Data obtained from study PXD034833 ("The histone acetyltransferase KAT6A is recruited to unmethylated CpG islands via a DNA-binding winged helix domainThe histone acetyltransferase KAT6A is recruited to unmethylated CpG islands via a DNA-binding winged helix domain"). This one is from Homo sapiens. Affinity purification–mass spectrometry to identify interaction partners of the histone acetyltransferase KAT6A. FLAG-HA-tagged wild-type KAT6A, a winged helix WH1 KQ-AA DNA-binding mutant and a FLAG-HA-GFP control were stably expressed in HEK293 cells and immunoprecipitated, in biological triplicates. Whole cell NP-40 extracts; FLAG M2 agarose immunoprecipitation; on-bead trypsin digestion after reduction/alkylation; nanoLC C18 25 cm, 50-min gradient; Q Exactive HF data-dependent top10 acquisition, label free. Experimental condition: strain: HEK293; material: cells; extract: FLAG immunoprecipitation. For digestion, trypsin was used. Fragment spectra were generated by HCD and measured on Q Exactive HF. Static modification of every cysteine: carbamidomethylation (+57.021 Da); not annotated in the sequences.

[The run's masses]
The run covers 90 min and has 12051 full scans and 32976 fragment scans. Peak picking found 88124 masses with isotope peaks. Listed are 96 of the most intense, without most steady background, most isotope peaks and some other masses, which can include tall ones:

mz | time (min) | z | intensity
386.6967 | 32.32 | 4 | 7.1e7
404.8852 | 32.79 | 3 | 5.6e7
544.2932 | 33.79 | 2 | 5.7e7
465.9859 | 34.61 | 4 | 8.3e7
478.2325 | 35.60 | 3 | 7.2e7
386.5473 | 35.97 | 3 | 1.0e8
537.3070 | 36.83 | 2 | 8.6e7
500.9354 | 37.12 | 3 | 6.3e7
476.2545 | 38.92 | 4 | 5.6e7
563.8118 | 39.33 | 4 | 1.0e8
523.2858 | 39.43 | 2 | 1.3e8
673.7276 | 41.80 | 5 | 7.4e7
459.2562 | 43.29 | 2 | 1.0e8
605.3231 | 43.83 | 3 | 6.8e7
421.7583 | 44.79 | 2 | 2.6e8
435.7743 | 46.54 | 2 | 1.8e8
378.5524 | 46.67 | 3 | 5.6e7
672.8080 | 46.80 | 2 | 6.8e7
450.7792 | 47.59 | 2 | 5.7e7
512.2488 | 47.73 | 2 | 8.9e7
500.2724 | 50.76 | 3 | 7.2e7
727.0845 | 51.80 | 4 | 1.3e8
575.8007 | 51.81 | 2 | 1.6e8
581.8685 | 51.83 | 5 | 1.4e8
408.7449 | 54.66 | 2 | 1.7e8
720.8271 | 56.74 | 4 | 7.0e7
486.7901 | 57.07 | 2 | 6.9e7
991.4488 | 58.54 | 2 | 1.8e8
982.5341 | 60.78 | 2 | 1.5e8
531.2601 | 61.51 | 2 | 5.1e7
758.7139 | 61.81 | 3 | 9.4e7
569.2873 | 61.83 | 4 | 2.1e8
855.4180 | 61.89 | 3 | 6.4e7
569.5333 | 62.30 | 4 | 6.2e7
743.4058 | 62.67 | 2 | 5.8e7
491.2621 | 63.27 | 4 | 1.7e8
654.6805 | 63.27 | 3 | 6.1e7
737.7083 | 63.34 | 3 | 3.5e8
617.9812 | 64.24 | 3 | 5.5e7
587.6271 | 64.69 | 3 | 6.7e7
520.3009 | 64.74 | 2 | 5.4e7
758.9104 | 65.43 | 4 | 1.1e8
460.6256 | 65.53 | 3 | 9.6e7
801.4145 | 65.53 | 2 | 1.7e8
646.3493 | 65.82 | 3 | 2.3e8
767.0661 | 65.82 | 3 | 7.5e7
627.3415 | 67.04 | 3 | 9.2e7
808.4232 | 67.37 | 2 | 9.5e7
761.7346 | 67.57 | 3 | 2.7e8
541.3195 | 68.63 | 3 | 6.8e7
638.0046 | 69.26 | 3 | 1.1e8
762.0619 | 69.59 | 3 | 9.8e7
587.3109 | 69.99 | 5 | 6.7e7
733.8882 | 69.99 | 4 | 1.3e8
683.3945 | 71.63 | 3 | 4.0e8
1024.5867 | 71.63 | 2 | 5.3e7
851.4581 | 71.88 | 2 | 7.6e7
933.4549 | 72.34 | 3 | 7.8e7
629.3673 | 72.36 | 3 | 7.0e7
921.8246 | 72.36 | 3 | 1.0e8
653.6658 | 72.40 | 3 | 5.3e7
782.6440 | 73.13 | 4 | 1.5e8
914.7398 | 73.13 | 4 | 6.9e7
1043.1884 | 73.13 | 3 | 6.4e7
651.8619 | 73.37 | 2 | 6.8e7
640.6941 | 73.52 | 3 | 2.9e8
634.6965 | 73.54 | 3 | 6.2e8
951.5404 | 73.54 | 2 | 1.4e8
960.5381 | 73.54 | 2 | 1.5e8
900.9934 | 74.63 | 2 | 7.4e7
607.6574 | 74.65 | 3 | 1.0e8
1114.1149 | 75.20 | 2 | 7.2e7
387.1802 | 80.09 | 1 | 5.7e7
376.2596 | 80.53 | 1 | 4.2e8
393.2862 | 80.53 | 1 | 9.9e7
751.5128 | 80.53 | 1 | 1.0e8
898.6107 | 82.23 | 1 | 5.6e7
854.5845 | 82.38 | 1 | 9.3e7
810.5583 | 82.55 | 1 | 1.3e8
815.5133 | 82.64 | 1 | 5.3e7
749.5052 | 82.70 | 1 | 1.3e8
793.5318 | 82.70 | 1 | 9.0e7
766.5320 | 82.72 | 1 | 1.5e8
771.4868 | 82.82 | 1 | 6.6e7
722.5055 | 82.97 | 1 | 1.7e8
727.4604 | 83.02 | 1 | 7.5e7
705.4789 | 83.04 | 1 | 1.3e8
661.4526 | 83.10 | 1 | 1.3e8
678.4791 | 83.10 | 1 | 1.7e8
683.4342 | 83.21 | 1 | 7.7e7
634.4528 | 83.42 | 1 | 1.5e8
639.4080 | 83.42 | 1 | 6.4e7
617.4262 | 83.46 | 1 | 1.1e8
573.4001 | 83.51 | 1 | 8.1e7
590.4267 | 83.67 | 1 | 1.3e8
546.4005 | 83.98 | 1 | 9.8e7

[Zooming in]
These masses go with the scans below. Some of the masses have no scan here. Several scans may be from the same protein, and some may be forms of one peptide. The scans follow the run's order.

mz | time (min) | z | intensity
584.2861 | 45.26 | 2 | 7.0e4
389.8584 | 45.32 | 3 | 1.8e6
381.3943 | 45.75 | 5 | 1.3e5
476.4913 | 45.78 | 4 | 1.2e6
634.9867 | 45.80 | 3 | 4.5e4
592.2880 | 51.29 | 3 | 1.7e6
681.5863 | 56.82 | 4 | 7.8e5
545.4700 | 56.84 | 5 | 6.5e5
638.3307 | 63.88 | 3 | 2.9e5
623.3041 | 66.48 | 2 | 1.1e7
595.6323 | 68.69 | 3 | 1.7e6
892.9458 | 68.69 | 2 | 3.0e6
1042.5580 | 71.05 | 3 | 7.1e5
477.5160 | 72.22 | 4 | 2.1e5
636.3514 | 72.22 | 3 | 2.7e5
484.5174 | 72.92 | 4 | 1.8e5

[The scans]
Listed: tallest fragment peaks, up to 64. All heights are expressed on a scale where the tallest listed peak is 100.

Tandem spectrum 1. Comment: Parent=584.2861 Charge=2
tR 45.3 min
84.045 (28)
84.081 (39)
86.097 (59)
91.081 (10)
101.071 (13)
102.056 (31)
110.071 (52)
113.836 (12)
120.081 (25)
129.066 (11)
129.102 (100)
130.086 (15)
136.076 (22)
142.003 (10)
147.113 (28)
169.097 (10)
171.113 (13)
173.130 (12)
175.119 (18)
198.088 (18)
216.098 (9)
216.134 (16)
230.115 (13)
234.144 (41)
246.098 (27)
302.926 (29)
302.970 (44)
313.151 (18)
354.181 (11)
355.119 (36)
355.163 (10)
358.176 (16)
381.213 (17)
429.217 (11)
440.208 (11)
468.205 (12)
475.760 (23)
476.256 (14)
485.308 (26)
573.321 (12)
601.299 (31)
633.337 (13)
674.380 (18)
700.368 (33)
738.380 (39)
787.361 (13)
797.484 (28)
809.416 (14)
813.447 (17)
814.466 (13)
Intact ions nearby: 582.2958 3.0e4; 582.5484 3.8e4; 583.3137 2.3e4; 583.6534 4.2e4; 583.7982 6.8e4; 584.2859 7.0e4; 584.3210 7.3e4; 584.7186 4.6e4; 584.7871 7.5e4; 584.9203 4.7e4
What each peak is: 84.081 K-NH3 immonium, 86.097 L/I immonium, 110.071 H immonium, 120.081 F immonium, 129.102 y1-H2O, 130.086 y1-NH3, 136.076 Y immonium, 147.113 y1, 216.134 y2-H2O, 234.144 y2, 355.119 b3, 381.213 y3, 440.208 a4, 468.205 b4, 475.760 y8^2+, 601.299 y5, 700.368 y6, 787.361 b7, 813.447 y7
Candidate: GCHLVGYFSK (99%)
Protein: Histone acetyltransferase KAT6A (KAT6A, Q92794) (or a close relative)

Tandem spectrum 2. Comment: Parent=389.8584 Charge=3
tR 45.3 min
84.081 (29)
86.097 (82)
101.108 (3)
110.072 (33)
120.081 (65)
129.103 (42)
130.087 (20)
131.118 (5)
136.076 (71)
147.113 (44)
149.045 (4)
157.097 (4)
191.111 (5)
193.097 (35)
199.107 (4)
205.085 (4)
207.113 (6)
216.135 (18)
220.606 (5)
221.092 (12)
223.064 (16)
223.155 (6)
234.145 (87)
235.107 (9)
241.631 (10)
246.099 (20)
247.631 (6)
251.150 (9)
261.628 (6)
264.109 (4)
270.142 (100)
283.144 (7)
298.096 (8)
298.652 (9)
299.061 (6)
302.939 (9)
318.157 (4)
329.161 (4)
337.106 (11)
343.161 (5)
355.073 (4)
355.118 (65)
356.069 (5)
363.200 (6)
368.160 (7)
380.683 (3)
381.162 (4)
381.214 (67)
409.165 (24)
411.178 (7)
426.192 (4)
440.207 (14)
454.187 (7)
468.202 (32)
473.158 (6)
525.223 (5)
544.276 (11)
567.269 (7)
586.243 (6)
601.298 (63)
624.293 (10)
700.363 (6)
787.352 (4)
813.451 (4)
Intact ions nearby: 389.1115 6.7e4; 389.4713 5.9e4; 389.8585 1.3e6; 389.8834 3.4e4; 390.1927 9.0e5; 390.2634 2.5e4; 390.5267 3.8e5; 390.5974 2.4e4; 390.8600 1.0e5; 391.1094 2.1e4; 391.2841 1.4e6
Same neutral mass as scan 1, at another charge and at about the same time. The peaks in common include scan 1's b4, b7, y1, y2, y3, y5, y6 and y7.
What each peak is: 84.081 K-NH3 immonium, 86.097 L/I immonium, 101.108 K immonium, 110.072 H immonium, 120.081 F immonium, 129.103 y1-H2O, 130.087 y1-NH3, 136.076 Y immonium, 147.113 y1, 157.097 internal-VG, 191.111 y3^2+, 193.097 internal-GY-CO, 207.113 internal-FS-CO, 216.135 y2-H2O, 221.092 internal-GY, 223.155 internal-HL-CO, 234.145 y2, 235.107 internal-FS, 251.150 internal-HL, 298.096 internal-CH, 337.106 b3-H2O, 355.118 b3, 363.200 y3-H2O, 368.160 internal-GYF, 381.214 y3, 411.178 internal-CHL, 440.207 a4, 468.202 b4, 544.276 y4, 567.269 b5, 601.298 y5, 624.293 b6, 700.363 y6, 787.352 b7, 813.451 y7
Candidate: GCHLVGYFSK (99%)
Protein: Histone acetyltransferase KAT6A (KAT6A, Q92794) (or a close relative)

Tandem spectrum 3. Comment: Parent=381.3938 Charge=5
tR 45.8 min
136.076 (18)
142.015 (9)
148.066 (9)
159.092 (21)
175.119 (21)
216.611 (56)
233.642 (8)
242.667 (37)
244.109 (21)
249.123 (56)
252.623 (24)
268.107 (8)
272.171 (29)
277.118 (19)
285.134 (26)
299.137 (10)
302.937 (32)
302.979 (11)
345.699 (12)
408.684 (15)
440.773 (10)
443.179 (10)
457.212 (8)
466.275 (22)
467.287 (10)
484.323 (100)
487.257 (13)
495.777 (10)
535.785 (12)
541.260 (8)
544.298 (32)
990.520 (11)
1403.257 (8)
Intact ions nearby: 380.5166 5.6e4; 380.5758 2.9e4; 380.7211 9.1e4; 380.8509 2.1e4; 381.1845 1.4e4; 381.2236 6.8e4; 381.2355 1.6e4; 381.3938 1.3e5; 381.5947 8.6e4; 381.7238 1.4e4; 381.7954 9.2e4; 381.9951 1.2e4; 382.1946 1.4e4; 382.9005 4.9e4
What each peak is: 136.076 Y immonium, 159.092 W immonium, 233.642 y3^2+, 345.699 y5-H2O^2+, 408.684 b6^2+, 457.212 b7^2+, 466.275 y3, 487.257 y8-NH3^2+, 495.777 y8^2+, 535.785 y9-NH3^2+, 541.260 b9^2+, 544.298 y9^2+, 990.520 y8
Candidate: KCGWFHPPANEIYRK (90%)
Protein: Histone acetyltransferase KAT6A (KAT6A, Q92794)

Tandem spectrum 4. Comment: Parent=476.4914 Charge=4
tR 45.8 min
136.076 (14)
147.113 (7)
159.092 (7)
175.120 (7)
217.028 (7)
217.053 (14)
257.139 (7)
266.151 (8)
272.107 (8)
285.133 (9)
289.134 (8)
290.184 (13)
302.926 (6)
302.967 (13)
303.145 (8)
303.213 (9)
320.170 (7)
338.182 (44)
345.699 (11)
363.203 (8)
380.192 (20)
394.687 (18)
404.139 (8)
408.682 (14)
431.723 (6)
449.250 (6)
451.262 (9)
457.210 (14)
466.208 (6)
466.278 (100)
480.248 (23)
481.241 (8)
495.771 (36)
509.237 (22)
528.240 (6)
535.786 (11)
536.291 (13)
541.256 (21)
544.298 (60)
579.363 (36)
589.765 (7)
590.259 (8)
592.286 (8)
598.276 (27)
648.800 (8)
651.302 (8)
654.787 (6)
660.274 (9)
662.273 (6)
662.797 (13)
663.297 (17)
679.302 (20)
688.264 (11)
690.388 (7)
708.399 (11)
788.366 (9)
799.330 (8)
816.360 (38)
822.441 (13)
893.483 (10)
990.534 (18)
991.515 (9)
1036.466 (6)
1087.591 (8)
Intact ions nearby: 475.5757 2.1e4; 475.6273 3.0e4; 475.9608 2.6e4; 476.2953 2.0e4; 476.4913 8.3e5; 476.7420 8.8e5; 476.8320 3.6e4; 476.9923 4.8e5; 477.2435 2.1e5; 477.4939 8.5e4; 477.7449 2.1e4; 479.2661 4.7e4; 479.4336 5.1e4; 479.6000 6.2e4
The same neutral mass as scan 3, in a different charge state and at about the same time. Recurring here: that scan's b6^2+, b7^2+, b9^2+, y3, y8, y8^2+ and y9^2+.
What each peak is: 136.076 Y immonium, 147.113 y1, 159.092 W immonium, 257.139 internal-FH-CO, 266.151 internal-PPA, 272.107 b2-NH3, 285.133 internal-FH, 289.134 b2, 290.184 y4^2+, 303.213 y2, 320.170 internal-YR, 345.699 y5-H2O^2+, 363.203 y9^3+, 380.192 internal-PPAN, 404.139 internal-CGW, 408.682 b6^2+, 449.250 y3-NH3, 457.210 b7^2+, 466.278 y3, 495.771 y8^2+, 509.237 internal-PPANE, 535.786 y9-NH3^2+, 536.291 y9-NH3^2+ M+1, 541.256 b9^2+, 544.298 y9^2+, 579.363 y4, 589.765 b10-NH3^2+, 592.286 y14^3+, 598.276 b10^2+, 662.273 b5-NH3, 662.797 b11^2+, 663.297 b11^2+ M+1, 679.302 b5, 690.388 y5-H2O, 708.399 y5, 788.366 a6, 799.330 b6-NH3, 816.360 b6, 822.441 y6, 893.483 y7, 990.534 y8, 1087.591 y9
Candidate: KCGWFHPPANEIYRK (99%)
Protein: Histone acetyltransferase KAT6A (KAT6A, Q92794)

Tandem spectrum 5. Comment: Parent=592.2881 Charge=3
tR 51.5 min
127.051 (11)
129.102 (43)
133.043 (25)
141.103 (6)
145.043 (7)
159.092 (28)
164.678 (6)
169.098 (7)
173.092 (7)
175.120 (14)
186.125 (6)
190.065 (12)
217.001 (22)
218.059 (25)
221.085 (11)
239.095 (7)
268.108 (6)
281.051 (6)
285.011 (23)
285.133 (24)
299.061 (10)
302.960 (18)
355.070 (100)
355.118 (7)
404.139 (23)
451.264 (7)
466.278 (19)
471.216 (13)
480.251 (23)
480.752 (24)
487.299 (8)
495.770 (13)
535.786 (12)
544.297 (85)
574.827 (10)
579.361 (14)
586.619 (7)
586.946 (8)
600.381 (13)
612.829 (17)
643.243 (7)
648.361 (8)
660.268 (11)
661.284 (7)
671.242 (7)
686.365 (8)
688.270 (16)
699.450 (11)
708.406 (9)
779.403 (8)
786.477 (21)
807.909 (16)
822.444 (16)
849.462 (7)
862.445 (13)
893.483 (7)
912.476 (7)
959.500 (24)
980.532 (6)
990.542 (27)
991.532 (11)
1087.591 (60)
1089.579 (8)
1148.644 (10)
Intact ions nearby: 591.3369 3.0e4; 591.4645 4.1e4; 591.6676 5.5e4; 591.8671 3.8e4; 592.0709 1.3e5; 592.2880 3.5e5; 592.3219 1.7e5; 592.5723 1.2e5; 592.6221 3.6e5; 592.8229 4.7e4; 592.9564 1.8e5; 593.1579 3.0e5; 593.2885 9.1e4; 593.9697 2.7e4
Against scan 3, the neutral mass is about 128.09 Da lighter. Recurring here: that scan's y3, y8, y8^2+ and y9^2+.
What each peak is: 129.102 y1-H2O, 133.043 a1, 141.103 internal-PA-CO, 159.092 W immonium, 169.098 internal-PA, 190.065 a2, 218.059 b2, 285.133 internal-FH, 404.139 b3, 466.278 y3, 471.216 internal-WFH, 495.770 y8^2+, 535.786 y9-NH3^2+, 544.297 y9^2+, 579.361 y4, 586.619 precursor-NH3^3+, 612.829 y10^2+, 660.268 a5, 686.365 y11^2+, 688.270 b5, 708.406 y5, 779.403 y12^2+, 807.909 y13^2+, 822.444 y6, 893.483 y7, 990.542 y8, 1087.591 y9
Candidate: CGWFHPPANEIYRK (99%)
Protein: Histone acetyltransferase KAT6A (KAT6A, Q92794)

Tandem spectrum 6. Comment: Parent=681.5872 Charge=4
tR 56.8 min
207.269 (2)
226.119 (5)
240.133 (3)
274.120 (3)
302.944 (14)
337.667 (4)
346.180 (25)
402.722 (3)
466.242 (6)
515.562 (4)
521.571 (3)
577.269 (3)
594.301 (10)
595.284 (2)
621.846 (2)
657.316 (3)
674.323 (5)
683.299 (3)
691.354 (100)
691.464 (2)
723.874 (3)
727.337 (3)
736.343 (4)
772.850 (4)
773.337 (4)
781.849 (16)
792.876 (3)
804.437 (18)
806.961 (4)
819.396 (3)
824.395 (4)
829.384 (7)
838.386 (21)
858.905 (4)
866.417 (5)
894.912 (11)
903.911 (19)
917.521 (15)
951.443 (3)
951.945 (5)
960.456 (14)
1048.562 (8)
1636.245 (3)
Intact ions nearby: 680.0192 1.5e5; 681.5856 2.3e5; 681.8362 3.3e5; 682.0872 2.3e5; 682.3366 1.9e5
What each peak is: 226.119 internal-PQ, 240.133 b2-H2O, 337.667 y5-NH3^2+, 346.180 y5^2+, 402.722 y6^2+, 466.242 y3, 521.571 b12^3+, 577.269 y4-NH3, 594.301 y4, 674.323 y5-NH3, 683.299 b5, 691.354 y5, 772.850 b12-H2O^2+, 773.337 b12-NH3^2+, 781.849 b12^2+, 804.437 y6, 829.384 b13-H2O^2+, 838.386 b13^2+, 894.912 b14-H2O^2+, 903.911 b14^2+, 917.521 y7, 951.443 b15-H2O^2+, 951.945 b15-NH3^2+, 960.456 b15^2+, 1048.562 y8
Candidate: EKHCQQKYNVSCIMILPQYQR (90%)
Protein: Histone acetyltransferase KAT6A (KAT6A, Q92794)

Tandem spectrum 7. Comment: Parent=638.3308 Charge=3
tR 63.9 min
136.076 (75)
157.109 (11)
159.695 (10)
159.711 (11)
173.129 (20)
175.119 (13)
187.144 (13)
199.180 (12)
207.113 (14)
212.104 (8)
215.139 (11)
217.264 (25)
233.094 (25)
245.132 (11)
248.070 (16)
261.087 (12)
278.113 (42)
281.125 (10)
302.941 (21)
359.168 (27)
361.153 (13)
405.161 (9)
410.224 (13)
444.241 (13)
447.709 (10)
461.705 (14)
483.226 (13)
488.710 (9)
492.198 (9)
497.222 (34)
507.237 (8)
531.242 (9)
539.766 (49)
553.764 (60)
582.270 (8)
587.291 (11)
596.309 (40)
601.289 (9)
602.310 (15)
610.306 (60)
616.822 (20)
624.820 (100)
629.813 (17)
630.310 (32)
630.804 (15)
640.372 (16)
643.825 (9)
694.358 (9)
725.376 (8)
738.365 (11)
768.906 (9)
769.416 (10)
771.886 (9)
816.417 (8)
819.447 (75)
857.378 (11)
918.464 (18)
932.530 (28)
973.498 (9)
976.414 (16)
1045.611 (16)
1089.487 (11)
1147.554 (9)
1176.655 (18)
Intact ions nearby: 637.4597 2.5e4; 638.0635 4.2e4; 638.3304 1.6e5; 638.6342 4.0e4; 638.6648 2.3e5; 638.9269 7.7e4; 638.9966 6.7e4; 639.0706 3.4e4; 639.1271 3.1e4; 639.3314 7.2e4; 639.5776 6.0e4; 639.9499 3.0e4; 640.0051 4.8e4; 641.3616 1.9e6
What each peak is: 136.076 Y immonium, 261.087 b2-NH3, 278.113 b2, 359.168 b3-H2O, 361.153 internal-SCI, 405.161 internal-CIM, 410.224 y6^2+, 492.198 internal-SCIM, 768.906 y12^2+, 819.447 y6, 932.530 y7, 1045.611 y8, 1176.655 y9
Candidate: YNVSCIMILPQYQRK (99%)
Protein: Histone acetyltransferase KAT6A (KAT6A, Q92794)

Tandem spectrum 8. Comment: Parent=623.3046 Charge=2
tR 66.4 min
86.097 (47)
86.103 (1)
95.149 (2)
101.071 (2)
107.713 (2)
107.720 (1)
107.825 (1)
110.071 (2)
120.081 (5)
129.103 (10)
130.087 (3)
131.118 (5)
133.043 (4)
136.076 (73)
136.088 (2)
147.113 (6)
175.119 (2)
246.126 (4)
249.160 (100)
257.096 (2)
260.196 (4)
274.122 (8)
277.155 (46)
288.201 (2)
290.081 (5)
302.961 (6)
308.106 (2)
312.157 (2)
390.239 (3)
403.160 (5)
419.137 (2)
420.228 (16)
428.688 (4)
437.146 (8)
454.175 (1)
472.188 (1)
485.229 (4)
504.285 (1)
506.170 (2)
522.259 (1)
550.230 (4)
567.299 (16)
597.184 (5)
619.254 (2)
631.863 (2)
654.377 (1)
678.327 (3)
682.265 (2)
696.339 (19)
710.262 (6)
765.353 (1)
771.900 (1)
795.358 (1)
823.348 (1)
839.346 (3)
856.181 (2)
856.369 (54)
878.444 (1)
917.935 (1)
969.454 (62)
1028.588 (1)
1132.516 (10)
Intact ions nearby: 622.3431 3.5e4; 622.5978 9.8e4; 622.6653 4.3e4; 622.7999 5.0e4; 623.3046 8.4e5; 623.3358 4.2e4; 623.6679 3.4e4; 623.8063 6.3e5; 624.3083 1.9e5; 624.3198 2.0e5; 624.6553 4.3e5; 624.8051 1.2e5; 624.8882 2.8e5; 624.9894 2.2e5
What each peak is: 86.097 L/I immonium, 120.081 F immonium, 129.103 y1-H2O, 130.087 y1-NH3, 133.043 C(cam) immonium, 136.076 Y immonium, 147.113 y1, 246.126 internal-LC-CO, 249.160 a2, 260.196 y2, 274.122 internal-LC, 277.155 b2, 290.081 internal-CE, 308.106 internal-FC, 390.239 b3, 419.137 internal-CEF-H2O, 420.228 y3, 428.688 y6^2+, 437.146 internal-CEF, 485.229 y7^2+, 550.230 internal-LCEF, 567.299 y4, 678.327 y5-H2O, 696.339 y5, 839.346 y6-NH3, 856.369 y6, 969.454 y7, 1132.516 y8
Candidate: LYLCEFCLK (99%)
Protein: Histone acetyltransferase KAT6A (KAT6A, Q92794) (or a close relative)

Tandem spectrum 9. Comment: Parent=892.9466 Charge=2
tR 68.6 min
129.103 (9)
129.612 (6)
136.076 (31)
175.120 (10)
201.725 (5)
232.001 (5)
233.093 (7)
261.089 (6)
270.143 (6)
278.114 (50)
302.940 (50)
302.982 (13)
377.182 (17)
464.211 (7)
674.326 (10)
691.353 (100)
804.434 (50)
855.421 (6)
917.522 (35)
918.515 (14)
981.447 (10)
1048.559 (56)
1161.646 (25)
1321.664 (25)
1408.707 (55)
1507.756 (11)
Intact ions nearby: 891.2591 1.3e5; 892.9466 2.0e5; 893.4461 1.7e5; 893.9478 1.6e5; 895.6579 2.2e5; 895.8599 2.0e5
Against scan 7, the neutral mass is about 128.09 Da lighter. Recurring here: scan 7's b2. Shifted by that mass: scan 7's y6 to 691.353 (y5 here), y7 to 804.434 (y6 here), y8 to 917.522 (y7 here), y9 to 1048.559 (y8 here).
What each peak is: 136.076 Y immonium, 175.120 y1, 261.089 b2-NH3, 278.114 b2, 377.182 b3, 464.211 b4, 674.326 y5-NH3, 691.353 y5, 804.434 y6, 917.522 y7, 981.447 b8, 1048.559 y8, 1161.646 y9, 1321.664 y10, 1408.707 y11, 1507.756 y12
Candidate: YNVSCIMILPQYQR (99%)
Protein: Histone acetyltransferase KAT6A (KAT6A, Q92794)

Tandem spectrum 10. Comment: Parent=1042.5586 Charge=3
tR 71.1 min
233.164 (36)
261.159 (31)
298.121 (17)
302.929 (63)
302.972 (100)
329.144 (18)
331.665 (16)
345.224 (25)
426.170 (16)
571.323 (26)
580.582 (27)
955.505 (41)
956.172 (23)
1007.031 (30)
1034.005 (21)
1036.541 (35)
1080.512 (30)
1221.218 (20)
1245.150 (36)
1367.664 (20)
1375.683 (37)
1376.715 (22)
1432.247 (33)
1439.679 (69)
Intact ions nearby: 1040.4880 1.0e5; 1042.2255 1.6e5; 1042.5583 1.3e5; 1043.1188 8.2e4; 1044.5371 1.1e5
What each peak is: 233.164 a2, 261.159 b2, 345.224 y3, 1007.031 b18^2+, 1432.247 y26^2+
Candidate: FLIDFSYLLSKREGQAGSPEKPLSDLGR as its M+2 isotope (60%)
Protein: Histone acetyltransferase KAT6A (KAT6A, Q92794), if the peptide is right

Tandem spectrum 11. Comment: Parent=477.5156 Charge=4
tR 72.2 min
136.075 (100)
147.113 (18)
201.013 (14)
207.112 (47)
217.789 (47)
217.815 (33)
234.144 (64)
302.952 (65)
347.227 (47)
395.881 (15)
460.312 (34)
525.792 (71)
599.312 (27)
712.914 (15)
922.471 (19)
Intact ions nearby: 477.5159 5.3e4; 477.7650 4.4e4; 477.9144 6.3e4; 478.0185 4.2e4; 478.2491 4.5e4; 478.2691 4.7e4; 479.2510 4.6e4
What each peak is: 136.075 Y immonium, 147.113 y1, 234.144 y2, 347.227 y3, 460.312 y4, 525.792 b9^2+, 599.312 b10^2+
Candidate: KGYGRFLIDFSYLLSK (90%)
Protein: Histone acetyltransferase KAT6A (KAT6A, Q92794)

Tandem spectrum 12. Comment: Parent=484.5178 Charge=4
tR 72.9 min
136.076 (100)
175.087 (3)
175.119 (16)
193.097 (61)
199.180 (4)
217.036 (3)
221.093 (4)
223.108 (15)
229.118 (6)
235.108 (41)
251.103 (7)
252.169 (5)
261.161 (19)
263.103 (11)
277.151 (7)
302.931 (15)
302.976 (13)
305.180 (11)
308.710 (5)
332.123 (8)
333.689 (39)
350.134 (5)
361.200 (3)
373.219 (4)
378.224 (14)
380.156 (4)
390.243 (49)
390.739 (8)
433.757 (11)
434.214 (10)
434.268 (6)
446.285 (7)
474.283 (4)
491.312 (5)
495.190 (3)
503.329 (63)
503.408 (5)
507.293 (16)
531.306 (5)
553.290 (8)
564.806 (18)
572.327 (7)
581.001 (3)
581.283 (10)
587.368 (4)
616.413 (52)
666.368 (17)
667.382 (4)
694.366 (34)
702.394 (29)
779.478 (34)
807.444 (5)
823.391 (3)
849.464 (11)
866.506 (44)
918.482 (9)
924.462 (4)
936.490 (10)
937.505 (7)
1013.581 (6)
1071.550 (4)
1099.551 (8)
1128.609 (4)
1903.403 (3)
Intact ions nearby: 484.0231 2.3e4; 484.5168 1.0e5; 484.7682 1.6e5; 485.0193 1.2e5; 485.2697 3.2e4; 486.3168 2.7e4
What each peak is: 136.076 Y immonium, 175.119 y1, 193.097 a2, 221.093 b2, 223.108 internal-SY-CO, 229.118 internal-ID, 235.108 internal-FS, 251.103 internal-SY, 252.169 y4^2+, 261.161 internal-FL, 263.103 internal-DF, 308.710 y5^2+, 332.123 internal-DFS-H2O, 350.134 internal-DFS, 361.200 internal-GRF, 373.219 y3-NH3, 390.243 y3, 433.757 y7^2+, 434.214 b4, 474.283 internal-GRFL, 503.329 y4, 507.293 y8^2+, 553.290 a5, 564.806 y9^2+, 572.327 y14^3+, 581.283 b5, 616.413 y5, 666.368 a6, 694.366 b6, 779.478 y6, 807.444 b7, 849.464 y14-NH3^2+, 866.506 y7, 1013.581 y8, 1128.609 y9
Candidate: GYGRFLIDFSYLLSKR (99%)
Protein: Histone acetyltransferase KAT6A (KAT6A, Q92794)

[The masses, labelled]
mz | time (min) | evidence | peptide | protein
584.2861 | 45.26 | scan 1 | GCHLVGYFSK | KAT6A (or a close relative)
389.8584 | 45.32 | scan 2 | GCHLVGYFSK | KAT6A (or a close relative)
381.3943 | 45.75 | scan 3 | KCGWFHPPANEIYRK | KAT6A
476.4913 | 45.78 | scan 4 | KCGWFHPPANEIYRK | KAT6A
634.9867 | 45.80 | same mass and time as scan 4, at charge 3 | KCGWFHPPANEIYRK | KAT6A
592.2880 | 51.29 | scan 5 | CGWFHPPANEIYRK | KAT6A
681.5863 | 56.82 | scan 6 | EKHCQQKYNVSCIMILPQYQR | KAT6A
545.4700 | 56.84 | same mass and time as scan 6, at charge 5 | EKHCQQKYNVSCIMILPQYQR | KAT6A
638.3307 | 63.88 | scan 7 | YNVSCIMILPQYQRK | KAT6A
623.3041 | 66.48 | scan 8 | LYLCEFCLK | KAT6A (or a close relative)
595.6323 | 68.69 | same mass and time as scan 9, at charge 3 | YNVSCIMILPQYQR | KAT6A
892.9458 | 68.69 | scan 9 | YNVSCIMILPQYQR | KAT6A
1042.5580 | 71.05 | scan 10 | FLIDFSYLLSKREGQAGSPEKPLSDLGR as its M+2 isotope (uncertain) | KAT6A, if the peptide is right
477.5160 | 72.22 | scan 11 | KGYGRFLIDFSYLLSK | KAT6A
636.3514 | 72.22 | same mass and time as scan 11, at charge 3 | KGYGRFLIDFSYLLSK | KAT6A
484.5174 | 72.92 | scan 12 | GYGRFLIDFSYLLSKR | KAT6A

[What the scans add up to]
- Scans 1, 2, 3, 4, 5, 6, 7, 8, 9, 11 and 12: 9 peptides of Histone acetyltransferase KAT6A (KAT6A, Q92794). These scans cover residues 537-545, 559-573 and 625-672 of its 2004 residues. 2 of the peptides could also come from a close relative. Scan 10 may belong here too.